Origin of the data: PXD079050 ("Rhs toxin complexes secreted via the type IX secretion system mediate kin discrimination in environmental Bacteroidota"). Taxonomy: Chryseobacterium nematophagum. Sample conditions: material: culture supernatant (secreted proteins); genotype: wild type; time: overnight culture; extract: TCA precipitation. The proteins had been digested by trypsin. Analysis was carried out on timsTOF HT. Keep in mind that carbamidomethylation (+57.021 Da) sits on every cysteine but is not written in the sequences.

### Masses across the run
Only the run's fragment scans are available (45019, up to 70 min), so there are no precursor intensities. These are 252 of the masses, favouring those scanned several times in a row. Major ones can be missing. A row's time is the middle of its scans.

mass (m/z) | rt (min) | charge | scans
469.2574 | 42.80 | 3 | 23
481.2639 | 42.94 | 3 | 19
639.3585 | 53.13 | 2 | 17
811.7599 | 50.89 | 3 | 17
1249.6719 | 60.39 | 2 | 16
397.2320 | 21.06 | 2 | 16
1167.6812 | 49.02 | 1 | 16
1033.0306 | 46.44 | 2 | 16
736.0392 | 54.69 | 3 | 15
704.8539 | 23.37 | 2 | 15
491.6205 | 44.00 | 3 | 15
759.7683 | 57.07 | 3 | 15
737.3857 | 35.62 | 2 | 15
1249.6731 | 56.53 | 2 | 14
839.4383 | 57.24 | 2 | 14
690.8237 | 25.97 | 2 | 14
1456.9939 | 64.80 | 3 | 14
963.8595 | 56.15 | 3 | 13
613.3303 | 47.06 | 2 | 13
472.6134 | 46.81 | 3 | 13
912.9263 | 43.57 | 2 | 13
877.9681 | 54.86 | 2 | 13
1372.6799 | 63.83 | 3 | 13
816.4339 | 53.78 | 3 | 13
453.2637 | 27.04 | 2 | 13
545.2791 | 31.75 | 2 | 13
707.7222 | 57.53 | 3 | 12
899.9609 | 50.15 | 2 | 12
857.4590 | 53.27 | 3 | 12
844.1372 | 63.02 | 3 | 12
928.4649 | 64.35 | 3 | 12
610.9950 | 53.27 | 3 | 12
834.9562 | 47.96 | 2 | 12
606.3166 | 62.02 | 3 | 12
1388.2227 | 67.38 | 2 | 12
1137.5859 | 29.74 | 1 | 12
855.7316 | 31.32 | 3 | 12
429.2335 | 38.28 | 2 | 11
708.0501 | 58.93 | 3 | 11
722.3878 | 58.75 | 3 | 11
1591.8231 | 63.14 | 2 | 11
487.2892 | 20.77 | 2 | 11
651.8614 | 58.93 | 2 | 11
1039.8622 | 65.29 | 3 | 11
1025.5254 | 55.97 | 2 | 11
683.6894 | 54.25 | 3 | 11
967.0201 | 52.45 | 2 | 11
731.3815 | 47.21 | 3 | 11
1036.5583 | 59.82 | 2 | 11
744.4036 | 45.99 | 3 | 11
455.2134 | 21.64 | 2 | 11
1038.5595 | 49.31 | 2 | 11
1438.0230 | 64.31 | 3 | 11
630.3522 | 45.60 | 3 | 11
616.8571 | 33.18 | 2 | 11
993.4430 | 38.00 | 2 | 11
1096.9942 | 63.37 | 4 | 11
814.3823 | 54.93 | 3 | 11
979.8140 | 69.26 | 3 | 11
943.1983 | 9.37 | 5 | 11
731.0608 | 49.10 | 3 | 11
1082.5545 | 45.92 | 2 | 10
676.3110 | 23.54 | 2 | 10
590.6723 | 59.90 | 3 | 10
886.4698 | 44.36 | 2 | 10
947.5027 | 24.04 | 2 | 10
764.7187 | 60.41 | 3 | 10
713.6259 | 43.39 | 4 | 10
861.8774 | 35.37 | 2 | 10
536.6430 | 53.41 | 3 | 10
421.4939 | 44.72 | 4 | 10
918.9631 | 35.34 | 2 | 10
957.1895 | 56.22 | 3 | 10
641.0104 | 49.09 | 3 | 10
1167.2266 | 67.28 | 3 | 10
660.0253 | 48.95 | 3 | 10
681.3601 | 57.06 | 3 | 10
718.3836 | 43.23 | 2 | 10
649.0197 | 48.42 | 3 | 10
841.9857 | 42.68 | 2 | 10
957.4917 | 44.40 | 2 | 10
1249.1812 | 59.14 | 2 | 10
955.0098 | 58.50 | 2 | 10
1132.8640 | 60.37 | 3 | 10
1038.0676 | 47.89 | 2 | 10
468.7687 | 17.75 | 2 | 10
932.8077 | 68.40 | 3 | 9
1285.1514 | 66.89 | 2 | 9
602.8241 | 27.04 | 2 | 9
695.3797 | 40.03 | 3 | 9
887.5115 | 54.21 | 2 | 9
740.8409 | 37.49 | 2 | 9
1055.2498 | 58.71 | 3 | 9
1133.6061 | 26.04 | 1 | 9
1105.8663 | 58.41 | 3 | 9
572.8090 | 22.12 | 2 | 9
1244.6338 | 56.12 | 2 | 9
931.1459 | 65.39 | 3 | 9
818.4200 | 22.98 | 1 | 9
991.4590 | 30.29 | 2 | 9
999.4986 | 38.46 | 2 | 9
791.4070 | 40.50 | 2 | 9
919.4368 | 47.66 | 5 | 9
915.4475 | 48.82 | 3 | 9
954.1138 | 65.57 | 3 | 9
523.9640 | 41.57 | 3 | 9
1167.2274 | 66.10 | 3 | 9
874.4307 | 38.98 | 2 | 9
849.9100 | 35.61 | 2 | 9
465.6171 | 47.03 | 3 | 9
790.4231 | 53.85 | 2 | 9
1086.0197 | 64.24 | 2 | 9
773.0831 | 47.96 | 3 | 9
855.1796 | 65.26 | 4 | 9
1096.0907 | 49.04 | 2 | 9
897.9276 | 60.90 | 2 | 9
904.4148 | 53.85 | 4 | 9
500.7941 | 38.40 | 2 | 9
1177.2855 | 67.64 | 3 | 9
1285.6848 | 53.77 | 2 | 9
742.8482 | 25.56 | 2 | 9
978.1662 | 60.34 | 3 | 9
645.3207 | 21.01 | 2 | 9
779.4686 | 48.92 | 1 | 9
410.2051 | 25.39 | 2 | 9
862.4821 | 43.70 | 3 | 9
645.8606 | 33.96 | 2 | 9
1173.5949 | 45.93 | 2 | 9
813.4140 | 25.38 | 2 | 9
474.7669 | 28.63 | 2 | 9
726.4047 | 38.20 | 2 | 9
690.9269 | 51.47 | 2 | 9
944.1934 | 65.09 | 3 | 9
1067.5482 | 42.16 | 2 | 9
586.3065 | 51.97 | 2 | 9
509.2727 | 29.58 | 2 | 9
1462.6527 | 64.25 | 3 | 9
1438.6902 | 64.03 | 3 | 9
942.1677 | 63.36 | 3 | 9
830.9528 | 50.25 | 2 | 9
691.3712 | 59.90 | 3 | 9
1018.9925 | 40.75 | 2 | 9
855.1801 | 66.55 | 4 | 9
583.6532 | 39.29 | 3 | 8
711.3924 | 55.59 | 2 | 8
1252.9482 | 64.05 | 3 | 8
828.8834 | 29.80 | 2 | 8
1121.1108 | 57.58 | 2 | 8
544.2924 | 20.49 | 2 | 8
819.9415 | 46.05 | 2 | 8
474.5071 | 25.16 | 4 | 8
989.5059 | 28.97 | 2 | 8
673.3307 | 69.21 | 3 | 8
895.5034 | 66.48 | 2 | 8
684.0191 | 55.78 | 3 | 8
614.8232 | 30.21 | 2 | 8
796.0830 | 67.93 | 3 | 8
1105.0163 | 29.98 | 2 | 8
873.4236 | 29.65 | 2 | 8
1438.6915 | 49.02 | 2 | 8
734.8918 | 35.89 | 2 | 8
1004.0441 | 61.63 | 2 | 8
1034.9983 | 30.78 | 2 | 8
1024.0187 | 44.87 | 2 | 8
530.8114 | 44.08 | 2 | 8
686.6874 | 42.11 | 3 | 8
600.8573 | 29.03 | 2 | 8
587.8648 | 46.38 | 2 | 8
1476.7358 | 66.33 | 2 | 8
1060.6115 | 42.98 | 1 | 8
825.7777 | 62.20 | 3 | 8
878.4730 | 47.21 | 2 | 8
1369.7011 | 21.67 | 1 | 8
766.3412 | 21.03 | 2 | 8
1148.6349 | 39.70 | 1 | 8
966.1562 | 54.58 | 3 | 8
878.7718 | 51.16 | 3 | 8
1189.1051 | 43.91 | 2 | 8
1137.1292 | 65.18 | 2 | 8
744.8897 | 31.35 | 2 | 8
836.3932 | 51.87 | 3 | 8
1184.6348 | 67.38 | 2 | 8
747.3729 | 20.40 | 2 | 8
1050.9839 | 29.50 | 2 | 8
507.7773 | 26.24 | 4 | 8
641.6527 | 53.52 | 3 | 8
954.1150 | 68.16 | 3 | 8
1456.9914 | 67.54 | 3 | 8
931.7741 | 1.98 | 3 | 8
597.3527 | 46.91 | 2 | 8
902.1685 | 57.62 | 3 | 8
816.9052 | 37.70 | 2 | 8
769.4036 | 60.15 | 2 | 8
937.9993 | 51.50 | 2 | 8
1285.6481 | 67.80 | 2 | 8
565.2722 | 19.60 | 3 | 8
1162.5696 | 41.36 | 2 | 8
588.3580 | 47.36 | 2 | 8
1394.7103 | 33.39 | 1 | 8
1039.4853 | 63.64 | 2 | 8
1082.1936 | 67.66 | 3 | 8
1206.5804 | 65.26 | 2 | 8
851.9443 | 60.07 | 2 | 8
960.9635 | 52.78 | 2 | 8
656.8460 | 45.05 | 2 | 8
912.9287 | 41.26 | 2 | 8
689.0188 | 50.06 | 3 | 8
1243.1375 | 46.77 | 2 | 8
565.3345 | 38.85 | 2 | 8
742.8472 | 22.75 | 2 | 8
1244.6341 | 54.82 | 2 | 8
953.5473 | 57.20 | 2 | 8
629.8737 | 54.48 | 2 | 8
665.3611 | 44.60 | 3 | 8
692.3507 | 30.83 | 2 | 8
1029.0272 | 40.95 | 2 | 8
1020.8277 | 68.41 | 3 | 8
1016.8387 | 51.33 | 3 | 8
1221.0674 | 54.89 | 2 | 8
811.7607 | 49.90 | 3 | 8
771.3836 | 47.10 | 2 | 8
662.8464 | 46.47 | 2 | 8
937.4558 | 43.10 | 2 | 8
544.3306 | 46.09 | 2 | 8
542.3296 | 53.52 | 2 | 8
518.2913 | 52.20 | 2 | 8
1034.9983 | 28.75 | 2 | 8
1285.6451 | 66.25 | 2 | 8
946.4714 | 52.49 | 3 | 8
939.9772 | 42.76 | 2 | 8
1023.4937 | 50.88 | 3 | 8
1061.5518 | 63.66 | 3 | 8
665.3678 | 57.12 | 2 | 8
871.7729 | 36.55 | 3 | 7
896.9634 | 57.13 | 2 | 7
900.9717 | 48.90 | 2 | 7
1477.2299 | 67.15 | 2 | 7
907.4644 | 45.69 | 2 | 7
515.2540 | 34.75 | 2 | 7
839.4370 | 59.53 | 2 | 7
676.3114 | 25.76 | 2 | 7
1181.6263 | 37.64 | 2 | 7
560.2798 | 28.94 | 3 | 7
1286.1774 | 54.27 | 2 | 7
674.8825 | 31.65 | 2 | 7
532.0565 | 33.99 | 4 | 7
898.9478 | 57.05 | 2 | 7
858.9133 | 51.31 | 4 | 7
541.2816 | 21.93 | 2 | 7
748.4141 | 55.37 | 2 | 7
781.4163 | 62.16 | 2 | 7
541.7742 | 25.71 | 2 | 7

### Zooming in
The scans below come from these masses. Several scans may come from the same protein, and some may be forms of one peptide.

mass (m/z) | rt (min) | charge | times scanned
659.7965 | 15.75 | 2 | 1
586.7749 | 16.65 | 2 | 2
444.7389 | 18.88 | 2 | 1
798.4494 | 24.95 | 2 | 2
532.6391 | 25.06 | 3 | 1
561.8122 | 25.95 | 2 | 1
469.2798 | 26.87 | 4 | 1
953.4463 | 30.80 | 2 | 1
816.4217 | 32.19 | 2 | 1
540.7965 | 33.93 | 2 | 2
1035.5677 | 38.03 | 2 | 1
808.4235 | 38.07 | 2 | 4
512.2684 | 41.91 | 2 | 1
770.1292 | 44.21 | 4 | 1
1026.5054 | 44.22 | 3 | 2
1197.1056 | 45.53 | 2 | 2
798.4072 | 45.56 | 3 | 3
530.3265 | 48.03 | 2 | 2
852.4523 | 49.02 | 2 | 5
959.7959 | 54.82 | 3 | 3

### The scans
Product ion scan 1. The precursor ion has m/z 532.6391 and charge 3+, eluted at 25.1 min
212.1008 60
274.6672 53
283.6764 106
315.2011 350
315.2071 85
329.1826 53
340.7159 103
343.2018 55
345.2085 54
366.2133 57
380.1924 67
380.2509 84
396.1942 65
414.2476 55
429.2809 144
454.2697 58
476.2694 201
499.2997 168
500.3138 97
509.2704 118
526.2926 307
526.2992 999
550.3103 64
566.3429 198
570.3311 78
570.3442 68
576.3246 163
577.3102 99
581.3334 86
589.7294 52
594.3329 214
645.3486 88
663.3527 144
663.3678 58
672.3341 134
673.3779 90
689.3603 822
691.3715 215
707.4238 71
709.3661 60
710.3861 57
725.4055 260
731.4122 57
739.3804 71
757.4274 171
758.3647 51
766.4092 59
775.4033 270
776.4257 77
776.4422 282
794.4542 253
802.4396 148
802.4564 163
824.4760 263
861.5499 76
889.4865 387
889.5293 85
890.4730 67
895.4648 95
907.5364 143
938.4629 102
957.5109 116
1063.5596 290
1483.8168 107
Call: IHKNTISIYPNPAK (0.99)
Labelled peaks:
- y5, 526.30
- y6, 689.36
- y8, 889.49
- y3, 315.20
- b7-18, 776.44
- b13^2+, 725.41
- b7, 794.45
- b5, 594.33
- b4-17, 476.27
- a5, 566.34
- b5-18, 576.32
- y7, 802.44
- b8, 907.54
- y6-17, 672.33
- y5-17, 509.27
- b5-17, 577.31
- y12^2+, 673.38
- b8-18, 889.53
- b6, 707.42
- int(PNPA), 380.19
- b8^2+, 454.27
- b6-18^2+, 345.21
- int(NTI), 329.18

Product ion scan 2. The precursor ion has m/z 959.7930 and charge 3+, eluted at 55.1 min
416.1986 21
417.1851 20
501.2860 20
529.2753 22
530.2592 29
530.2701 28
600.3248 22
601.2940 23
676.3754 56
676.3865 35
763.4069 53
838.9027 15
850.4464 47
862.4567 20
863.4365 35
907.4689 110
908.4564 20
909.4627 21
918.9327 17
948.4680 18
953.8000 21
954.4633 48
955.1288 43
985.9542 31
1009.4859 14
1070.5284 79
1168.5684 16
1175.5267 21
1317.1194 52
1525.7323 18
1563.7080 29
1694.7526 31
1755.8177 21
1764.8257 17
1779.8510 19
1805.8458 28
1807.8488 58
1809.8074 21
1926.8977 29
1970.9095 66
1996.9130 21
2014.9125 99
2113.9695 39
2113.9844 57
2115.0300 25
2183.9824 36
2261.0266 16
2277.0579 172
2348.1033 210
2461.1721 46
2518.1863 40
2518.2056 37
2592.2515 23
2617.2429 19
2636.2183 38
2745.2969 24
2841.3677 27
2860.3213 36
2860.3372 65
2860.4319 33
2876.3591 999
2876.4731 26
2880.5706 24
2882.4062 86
Call: no confident match
Some peaks fit a peptide that may have been co-isolated: MLNGLAYVSYHTNDNLYGSSPYGALR (3+), giving b4 416.20, y6 676.38, y7 763.41, y8 850.45, y9 907.47, y10 1070.53, y16 1764.83, y18 2014.91, b19 2113.97, y19 2113.98, y20 2277.06, y21 2348.10, y22 2461.17, y23 2518.21

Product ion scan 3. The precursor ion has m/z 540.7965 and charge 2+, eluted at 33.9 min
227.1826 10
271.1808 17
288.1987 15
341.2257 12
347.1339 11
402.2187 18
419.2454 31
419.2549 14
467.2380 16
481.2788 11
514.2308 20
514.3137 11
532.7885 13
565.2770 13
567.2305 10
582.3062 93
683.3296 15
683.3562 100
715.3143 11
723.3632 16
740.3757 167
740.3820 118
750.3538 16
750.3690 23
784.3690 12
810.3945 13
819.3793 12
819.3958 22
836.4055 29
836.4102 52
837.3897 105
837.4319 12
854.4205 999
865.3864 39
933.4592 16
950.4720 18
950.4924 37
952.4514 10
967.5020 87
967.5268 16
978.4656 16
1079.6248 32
Call: LINGTYMIR (0.99)
Labelled peaks:
- y7, 854.42
- y6, 740.38
- y7-17, 837.39
- y5, 683.36
- y4, 582.31
- y8, 967.50
- y7-18, 836.41
- y3, 419.25
- y3-17, 402.22
- y8-17, 950.47
- y2-17, 271.18
- y2, 288.20
- y4-17, 565.28
- b5-18, 481.28

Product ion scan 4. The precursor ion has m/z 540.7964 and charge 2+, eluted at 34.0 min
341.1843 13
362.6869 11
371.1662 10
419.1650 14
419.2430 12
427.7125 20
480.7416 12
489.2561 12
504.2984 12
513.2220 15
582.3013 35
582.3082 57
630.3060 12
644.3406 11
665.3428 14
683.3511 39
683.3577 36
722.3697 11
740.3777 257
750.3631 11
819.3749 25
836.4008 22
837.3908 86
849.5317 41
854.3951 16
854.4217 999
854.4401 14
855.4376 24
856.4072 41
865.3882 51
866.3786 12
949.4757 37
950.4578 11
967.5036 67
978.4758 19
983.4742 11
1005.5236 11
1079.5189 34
Same precursor as scan 3 and at about the same time. Recurring here: scan 3's y3, y4, y5, y6, y7 and y8.
Call: LINGTYMIR (0.99)
Labelled peaks:
- y7, 854.42
- y6, 740.38
- y7-17, 837.39
- y8, 967.50
- y4, 582.31
- y5, 683.36
- y7-18, 836.40
- y7^2+, 427.71
- y5-18, 665.34
- y3, 419.24
- y6-18, 722.37
- b6-18, 644.34

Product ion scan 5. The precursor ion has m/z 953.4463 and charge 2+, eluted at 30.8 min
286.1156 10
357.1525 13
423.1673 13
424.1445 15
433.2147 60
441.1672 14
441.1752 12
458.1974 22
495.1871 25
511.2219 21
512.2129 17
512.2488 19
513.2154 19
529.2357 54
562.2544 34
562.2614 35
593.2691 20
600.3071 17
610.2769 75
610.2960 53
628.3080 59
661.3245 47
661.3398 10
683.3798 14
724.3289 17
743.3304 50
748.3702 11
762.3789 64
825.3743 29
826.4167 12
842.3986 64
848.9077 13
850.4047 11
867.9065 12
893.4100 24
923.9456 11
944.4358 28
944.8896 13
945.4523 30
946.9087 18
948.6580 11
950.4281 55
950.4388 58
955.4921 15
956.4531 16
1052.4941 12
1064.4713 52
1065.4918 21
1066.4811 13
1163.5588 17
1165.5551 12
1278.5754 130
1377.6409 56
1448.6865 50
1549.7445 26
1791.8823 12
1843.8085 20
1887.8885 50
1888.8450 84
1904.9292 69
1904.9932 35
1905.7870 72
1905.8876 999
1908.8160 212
Call: GNNATAVDVNGMTVEGGSGR (0.99)
Labelled peaks:
- y13, 1278.58
- b9, 842.40
- y8, 762.38
- y5, 433.21
- b7, 628.31
- y10, 950.44
- y14, 1377.64
- b6, 529.24
- b7-18, 610.30
- y11, 1064.47
- y15, 1448.69
- b8, 743.33
- y7, 661.32
- y6, 562.26
- b9-17, 825.37
- precursor-18^2+, 944.44
- y16, 1549.74
- y9, 893.41
- b5, 458.20
- b6-18, 511.22
- a7, 600.31
- y12, 1163.56
- b6-17, 512.21
- b10, 956.45
- b4, 357.15
- b5-17, 441.18
- y18^2+, 867.91
- b3, 286.12

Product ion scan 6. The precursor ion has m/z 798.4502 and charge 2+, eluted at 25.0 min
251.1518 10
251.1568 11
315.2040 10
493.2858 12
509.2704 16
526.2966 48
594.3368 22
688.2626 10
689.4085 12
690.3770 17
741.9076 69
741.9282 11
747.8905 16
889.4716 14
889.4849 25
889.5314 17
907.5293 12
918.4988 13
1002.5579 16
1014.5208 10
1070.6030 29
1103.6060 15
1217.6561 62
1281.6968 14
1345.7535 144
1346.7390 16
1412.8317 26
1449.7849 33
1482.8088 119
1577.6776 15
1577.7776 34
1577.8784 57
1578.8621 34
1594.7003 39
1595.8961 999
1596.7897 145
Same neutral mass as scan 1, at another charge and at about the same time. The peaks in common include that scan's b5, b8, y3, y5 and y8.
Call: IHKNTISIYPNPAK (0.99)
Labelled peaks:
- precursor, 1595.90
- y12, 1345.75
- y13, 1482.81
- y13^2+, 741.91
- y11, 1217.66
- y5, 526.30
- b13, 1449.78
- b9, 1070.60
- b5, 594.34
- b8-18, 889.53
- y5-17, 509.27
- y9, 1002.56
- y10, 1103.61
- y8, 889.47
- b11, 1281.70
- b6-18, 689.41
- b8, 907.53
- b4, 493.29
- y3, 315.20
- b2, 251.15

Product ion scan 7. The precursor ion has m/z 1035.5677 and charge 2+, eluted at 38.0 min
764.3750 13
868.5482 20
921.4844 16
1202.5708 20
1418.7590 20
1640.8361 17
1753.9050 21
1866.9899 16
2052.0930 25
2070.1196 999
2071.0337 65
Call: LIACHHENVQPDILILGK (0.90)
Labelled peaks:
- precursor, 2070.12
- b15, 1753.91
- y8, 868.55
- b10, 1202.57
- b14, 1640.84
- b16, 1866.99
- b13^2+, 764.38

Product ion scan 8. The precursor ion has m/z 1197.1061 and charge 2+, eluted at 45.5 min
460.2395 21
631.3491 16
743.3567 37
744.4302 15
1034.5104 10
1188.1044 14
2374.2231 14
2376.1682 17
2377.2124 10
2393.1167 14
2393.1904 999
Call: GIEFIAISANDVEKYPADSPEK (0.60) or another sequence or form (0.40)
Labelled peaks:
- precursor, 2393.19
- y7, 743.36
- y4, 460.24
- b6, 631.35
- b7, 744.43
- precursor-18^2+, 1188.10
- y9, 1034.51

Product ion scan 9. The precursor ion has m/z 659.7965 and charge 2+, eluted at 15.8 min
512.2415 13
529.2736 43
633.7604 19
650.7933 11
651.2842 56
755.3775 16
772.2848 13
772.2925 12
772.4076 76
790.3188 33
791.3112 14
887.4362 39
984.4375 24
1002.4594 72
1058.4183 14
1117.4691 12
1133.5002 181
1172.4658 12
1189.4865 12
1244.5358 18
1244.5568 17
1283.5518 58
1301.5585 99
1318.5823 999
Call: GQMDDSRPGNNK (0.99)
Labelled peaks:
- precursor, 1318.58
- y10, 1133.50
- y7, 772.41
- y9, 1002.46
- precursor-17^2+, 651.28
- y5, 529.27
- y8, 887.44
- b7, 790.32
- y9-18, 984.44
- y11-17, 1244.54
- y7-17, 755.38
- b10, 1058.42
- y5-17, 512.24
- b11, 1172.47
- precursor-18^2+, 650.79

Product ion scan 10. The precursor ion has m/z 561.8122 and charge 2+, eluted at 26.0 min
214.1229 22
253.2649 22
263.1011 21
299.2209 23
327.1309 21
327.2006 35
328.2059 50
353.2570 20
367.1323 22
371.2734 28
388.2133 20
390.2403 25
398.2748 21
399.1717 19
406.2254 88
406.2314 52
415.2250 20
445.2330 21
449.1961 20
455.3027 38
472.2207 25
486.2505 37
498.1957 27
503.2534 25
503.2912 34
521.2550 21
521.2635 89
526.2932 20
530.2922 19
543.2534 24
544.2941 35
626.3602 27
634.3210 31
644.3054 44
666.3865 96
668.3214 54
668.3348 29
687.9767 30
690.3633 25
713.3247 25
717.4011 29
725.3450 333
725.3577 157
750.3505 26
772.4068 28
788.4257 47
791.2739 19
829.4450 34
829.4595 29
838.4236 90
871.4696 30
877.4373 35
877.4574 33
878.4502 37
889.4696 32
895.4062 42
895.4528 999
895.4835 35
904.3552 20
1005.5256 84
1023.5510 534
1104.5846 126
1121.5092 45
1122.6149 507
Call: VKGLGFDATSK (0.99)
Labelled peaks:
- y9, 895.45
- y10, 1023.55
- precursor, 1122.61
- y7, 725.35
- y8, 838.42
- y10-18, 1005.53
- y6, 668.32
- y4, 406.23
- b8, 788.43
- b5, 455.30
- y9-18, 877.44
- b9, 889.47
- b9-18, 871.47
- b7, 717.40
- y5-18, 503.25
- b4, 398.27
- y5, 521.26
- int(FD), 263.10
- y4-18, 388.21

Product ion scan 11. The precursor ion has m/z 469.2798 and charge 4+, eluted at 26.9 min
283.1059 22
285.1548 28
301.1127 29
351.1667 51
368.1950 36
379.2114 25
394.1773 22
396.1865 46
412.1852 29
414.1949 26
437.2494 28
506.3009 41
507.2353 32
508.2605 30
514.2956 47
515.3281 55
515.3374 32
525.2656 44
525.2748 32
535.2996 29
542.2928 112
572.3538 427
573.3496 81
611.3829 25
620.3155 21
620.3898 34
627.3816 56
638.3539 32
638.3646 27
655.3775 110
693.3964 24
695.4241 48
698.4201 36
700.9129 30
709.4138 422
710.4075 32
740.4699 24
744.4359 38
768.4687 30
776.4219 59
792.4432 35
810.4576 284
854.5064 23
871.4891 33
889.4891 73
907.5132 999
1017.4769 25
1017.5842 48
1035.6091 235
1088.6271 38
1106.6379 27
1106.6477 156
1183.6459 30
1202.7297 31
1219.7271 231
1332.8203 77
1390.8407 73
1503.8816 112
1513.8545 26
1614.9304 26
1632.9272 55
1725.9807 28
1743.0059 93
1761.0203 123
Call: LKENGLLAKPTHGNIIR (0.99)
Labelled peaks:
- y8, 907.51
- y5, 572.35
- y6, 709.41
- y7, 810.46
- y9, 1035.61
- y11, 1219.73
- y10, 1106.65
- y16, 1761.02
- b5, 542.29
- y14, 1503.88
- b6, 655.38
- y16-18, 1743.01
- y12, 1332.82
- a6, 627.38
- y4, 515.33
- y15, 1632.93
- y13^2+, 695.42
- b5-17, 525.27
- y10-18, 1088.63
- y7-18, 792.44
- b6-17, 638.35
- int(PTHGN), 507.24
- b7, 768.47
- int(ENG), 301.11
- int(NGL), 285.15
- y15-18, 1614.93
- a7, 740.47
- int(ENG-18), 283.11
- int(PTHGNI), 620.32

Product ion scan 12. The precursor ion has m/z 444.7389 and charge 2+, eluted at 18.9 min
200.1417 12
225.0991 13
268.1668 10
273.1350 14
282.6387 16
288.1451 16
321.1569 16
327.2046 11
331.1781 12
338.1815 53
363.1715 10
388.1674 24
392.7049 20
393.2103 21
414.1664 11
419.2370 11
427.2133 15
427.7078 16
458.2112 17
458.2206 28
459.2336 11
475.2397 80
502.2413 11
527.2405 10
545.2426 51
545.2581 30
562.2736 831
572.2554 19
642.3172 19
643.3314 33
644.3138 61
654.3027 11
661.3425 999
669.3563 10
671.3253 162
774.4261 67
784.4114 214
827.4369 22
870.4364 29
Call: NLVSHYR (0.98)
Labelled peaks:
- y5, 661.34
- y4, 562.27
- y3, 475.24
- y6, 774.43
- y5-17, 644.31
- y2, 338.18
- y4-17, 545.24
- y5-18, 643.33
- y3-17, 458.21
- y2-17, 321.16
- int(SH), 225.10
- a2, 200.14
- y5^2+, 331.18
- b3, 327.20

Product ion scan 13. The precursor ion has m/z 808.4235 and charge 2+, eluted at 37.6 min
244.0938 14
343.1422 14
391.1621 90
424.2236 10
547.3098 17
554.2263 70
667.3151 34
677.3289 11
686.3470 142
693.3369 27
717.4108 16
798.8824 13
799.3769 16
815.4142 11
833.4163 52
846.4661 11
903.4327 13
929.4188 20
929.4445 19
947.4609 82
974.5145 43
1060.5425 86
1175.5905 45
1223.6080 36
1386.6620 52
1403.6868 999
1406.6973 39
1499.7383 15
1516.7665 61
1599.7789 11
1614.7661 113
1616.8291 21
Call: VLPMNSGAEAVETAVK (0.90)
Labelled peaks:
- y14, 1403.69
- y15, 1516.77
- y14-17, 1386.66
- y12, 1175.59
- y10, 974.51
- y14-18^2+, 693.34
- y5, 547.31
- y7, 717.41
- y15-17, 1499.74
- int(PMN), 343.14
- y8, 846.47

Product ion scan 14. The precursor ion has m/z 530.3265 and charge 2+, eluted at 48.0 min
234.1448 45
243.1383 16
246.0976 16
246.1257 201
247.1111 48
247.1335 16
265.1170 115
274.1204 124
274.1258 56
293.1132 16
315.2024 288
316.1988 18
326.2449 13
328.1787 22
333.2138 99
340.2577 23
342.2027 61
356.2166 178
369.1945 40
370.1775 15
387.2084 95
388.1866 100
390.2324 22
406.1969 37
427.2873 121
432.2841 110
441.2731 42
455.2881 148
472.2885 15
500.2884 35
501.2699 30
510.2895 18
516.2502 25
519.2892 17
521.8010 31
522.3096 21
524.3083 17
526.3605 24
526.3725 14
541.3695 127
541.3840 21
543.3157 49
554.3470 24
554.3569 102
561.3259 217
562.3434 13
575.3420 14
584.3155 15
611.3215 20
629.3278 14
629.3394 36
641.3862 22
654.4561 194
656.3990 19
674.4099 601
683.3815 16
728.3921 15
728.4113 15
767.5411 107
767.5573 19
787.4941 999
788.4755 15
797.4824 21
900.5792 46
Call: EYLLLIPAK (0.99)
Labelled peaks:
- y3, 315.20
- y6, 654.46
- y5, 541.37
- a2, 265.12
- y7, 767.54
- b3-18, 388.19
- b3, 406.20
- b4-18, 501.27
- int(LLL), 340.26
- b2, 293.11
Apparently also in the isolation window: CILLEVVSK (2+), giving y2 234.14, b2 274.12, y3 333.21, b3 387.21, y4 432.28, b4 500.29, y5 561.33, y6 674.41, y7 787.49, y8 900.58

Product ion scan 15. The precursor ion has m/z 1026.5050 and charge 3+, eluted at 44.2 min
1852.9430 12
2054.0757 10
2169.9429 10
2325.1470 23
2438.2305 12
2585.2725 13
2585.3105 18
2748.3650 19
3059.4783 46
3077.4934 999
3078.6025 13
Call: NSQYFIDLEDQHGAHNYHPLPVVLDR (0.60) or another sequence or form (0.40)
Labelled peaks:
- precursor, 3077.49
- y20, 2325.15
- y23, 2748.37
- y21, 2438.23
- b18, 2169.94

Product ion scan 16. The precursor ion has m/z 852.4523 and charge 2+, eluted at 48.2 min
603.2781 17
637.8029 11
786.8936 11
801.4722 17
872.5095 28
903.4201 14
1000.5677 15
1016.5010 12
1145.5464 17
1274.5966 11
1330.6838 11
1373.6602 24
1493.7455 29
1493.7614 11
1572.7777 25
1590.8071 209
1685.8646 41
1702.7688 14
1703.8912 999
Call: IPYNDTQALEEVLAK (0.99)
Labelled peaks:
- precursor, 1703.89
- y14, 1590.81
- y13, 1493.75
- y8, 872.51
- y14-18, 1572.78
- b12, 1373.66
- y7, 801.47
- b5, 603.28
- b10, 1145.55
- y9, 1000.57
- b8, 903.42
- b9, 1016.50
- y12, 1330.68
- y14-18^2+, 786.89
- b11, 1274.60

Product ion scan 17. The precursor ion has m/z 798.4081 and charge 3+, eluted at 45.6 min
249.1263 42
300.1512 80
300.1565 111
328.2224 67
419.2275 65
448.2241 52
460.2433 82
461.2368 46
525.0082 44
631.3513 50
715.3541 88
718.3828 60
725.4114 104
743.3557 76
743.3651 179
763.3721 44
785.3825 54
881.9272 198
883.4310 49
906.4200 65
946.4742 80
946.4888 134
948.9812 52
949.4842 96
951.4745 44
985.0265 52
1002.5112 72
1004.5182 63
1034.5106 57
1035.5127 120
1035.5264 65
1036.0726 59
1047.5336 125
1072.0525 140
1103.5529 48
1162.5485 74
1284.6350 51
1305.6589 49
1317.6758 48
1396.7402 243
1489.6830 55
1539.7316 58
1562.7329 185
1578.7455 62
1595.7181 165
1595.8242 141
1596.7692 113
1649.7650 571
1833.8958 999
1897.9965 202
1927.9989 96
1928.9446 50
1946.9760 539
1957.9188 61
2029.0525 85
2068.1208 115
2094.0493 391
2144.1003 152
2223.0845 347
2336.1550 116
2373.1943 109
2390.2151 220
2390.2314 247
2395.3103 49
Call: GIEFIAISANDVEKYPADSPEK (0.99)
Labelled peaks:
- y17, 1833.90
- y15, 1649.77
- y18, 1946.98
- y19, 2094.05
- y20, 2223.08
- y16^2+, 881.93
- y14, 1562.73
- y19^2+, 1047.53
- y21, 2336.16
- b3, 300.16
- y4, 460.24
- y7, 743.36
- y8, 906.42
- y9, 1034.51
- b6, 631.35
- y18-18, 1928.94
- y20-17^2+, 1103.55
- int(EFIA), 461.24

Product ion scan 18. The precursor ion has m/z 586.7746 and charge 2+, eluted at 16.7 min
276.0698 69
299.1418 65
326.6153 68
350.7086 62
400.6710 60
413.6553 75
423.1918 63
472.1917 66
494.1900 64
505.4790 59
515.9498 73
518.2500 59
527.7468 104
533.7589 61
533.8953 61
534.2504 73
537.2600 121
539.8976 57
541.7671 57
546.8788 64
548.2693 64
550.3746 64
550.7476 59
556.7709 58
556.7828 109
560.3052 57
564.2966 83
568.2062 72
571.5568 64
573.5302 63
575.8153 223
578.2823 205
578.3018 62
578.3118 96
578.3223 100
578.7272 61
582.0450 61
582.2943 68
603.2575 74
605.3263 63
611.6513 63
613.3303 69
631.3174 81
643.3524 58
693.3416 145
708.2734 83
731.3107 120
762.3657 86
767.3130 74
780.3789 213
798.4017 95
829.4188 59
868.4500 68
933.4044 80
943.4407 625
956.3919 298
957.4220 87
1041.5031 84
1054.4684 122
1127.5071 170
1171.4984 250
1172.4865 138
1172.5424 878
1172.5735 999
Call: TQYSDTQTTK (0.90)
Labelled peaks:
- precursor, 1172.54
- y8, 943.44
- y7, 780.38
- y6, 693.34
- y9-17, 1054.47
- y9-17^2+, 527.75
- y5, 578.31
- y7-18, 762.37
- y5-18, 560.31

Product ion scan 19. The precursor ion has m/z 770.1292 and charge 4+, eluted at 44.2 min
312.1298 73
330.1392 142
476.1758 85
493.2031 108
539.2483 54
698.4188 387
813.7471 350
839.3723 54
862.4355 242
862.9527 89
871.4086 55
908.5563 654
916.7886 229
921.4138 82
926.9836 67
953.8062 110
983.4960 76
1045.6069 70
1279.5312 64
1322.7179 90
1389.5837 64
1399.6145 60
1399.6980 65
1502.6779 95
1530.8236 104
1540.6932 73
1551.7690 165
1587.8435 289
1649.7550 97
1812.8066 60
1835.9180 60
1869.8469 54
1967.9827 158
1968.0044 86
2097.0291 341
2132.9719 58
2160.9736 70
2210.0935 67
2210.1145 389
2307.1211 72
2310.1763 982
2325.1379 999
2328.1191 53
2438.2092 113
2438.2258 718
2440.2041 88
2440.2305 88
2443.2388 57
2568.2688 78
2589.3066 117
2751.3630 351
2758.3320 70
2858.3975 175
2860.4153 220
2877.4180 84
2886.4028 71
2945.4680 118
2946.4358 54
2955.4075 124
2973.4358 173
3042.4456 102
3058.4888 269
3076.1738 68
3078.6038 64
Call: NSQYFIDLEDQHGAHNYHPLPVVLDR (0.99)
Labelled peaks:
- y20, 2325.14
- y21, 2438.23
- y8, 908.56
- y19, 2210.11
- y6, 698.42
- y18, 2097.03
- y14, 1587.84
- y22^3+, 862.44
- y23^3+, 916.79
- y24-18, 2858.40
- y17, 1967.98
- b3, 330.14
- b4, 493.20
- y13, 1530.82
- y11, 1322.72
- y15^2+, 862.95
- b4-17, 476.18
- y22-17, 2568.27
- b3-18, 312.13
- y20-18, 2307.12
- y9, 1045.61
- y16^2+, 926.98
- y16-17, 1835.92
- y25-17, 2946.44
- int(YFID), 539.25

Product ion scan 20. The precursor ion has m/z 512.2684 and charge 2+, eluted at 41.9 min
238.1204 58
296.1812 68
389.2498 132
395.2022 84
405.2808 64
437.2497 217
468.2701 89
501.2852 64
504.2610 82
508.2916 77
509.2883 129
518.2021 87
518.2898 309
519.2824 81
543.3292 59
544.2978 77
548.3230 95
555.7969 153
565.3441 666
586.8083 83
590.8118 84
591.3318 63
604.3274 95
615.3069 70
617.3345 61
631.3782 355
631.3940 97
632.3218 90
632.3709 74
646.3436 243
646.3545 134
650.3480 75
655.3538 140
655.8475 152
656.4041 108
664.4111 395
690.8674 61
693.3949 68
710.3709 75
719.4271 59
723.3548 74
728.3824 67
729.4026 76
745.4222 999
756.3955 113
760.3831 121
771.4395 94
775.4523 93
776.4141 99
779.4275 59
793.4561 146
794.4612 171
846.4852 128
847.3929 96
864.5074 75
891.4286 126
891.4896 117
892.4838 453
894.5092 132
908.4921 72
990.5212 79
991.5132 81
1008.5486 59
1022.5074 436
Call: MFNIETLR (0.99)
Labelled peaks:
- y6, 745.42
- y7, 892.48
- y5, 631.38
- y4, 518.29
- y3, 389.25
- y6-17, 728.38

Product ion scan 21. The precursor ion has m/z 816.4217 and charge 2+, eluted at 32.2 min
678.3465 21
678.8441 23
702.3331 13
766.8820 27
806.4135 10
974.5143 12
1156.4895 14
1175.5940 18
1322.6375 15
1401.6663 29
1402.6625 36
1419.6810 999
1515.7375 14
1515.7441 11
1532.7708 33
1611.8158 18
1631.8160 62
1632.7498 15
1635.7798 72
Compared with scan 13, this peptide measures about 16.00 Da heavier. Recurring here: that scan's y10 and y12. Shifted by that mass: that scan's y14 to 1419.68, y15 to 1532.77.
Call: VLPM[+15.9949]NSGAEAVETAVK (0.90)
Labelled peaks:
- y14, 1419.68
- y14-17, 1402.66
- y15, 1532.77
- y14-18, 1401.67
- y15^2+, 766.88
- y12, 1175.59
- y13, 1322.64
- y15-17, 1515.74
- y10, 974.51

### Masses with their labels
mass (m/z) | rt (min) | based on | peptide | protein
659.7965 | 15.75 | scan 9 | GQMDDSRPGNNK | Thioredoxin family protein (A0A3M7L736)
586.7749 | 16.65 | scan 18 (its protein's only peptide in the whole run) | TQYSDTQTTK | Tetratricopeptide repeat protein (A0A3M7TBH1) (rests on one peptide)
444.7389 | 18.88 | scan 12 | NLVSHYR | T9SS C-terminal target domain-containing protein (A0A3M7L9C6)
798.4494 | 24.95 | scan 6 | IHKNTISIYPNPAK | T9SS C-terminal target domain-containing protein (A0A3M7L9C6)
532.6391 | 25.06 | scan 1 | IHKNTISIYPNPAK | T9SS C-terminal target domain-containing protein (A0A3M7L9C6)
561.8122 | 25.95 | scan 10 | VKGLGFDATSK | T9SS C-terminal target domain-containing protein (A0A3M7L9C6)
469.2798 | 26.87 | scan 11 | LKENGLLAKPTHGNIIR | rocD
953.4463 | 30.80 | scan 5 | GNNATAVDVNGMTVEGGSGR | T9SS C-terminal target domain-containing protein (A0A3M7L9C6)
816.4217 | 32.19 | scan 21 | VLPM[+15.9949]NSGAEAVETAVK | rocD
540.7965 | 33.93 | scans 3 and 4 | LINGTYMIR | T9SS C-terminal target domain-containing protein (A0A3M7L9C6)
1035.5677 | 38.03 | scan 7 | LIACHHENVQPDILILGK | rocD
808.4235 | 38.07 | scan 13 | VLPMNSGAEAVETAVK | rocD
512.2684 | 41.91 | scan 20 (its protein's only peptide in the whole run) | MFNIETLR | rho (rests on one peptide)
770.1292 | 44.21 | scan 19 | NSQYFIDLEDQHGAHNYHPLPVVLDR | rocD
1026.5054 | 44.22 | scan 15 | NSQYFIDLEDQHGAHNYHPLPVVLDR (uncertain) | rocD, if the peptide is right
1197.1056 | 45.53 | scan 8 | GIEFIAISANDVEKYPADSPEK (uncertain) | Thioredoxin family protein (A0A3M7L736), if the peptide is right
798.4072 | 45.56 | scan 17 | GIEFIAISANDVEKYPADSPEK | Thioredoxin family protein (A0A3M7L736)
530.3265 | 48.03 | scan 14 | EYLLLIPAK | Uncharacterized protein (A0A3M7LCL7)
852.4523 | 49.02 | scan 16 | IPYNDTQALEEVLAK | rocD
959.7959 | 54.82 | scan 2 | unknown | -

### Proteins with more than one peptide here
- Scans 1, 3, 4, 5, 6, 10 and 12: 5 peptides of T9SS C-terminal target domain-containing protein (D1632_13315, A0A3M7L9C6). These scans cover residues 144-150, 309-328, 798-811 and 857-876 of its 881 residues.
- Scans 7, 11, 13, 16, 19 and 21: 5 peptides of ornithine aminotransferase (rocD, A0A3M7L6D7). These scans cover residues 9-34, 106-121, 177-191, 247-264 and 372-388 of its 415 residues. Scan 15 may belong here too.
- Scans 9 and 17: 2 peptides of Thioredoxin family protein (D1632_16400, A0A3M7L736). These scans cover residues 70-91 and 138-149 of its 184 residues. Scan 8 may belong here too.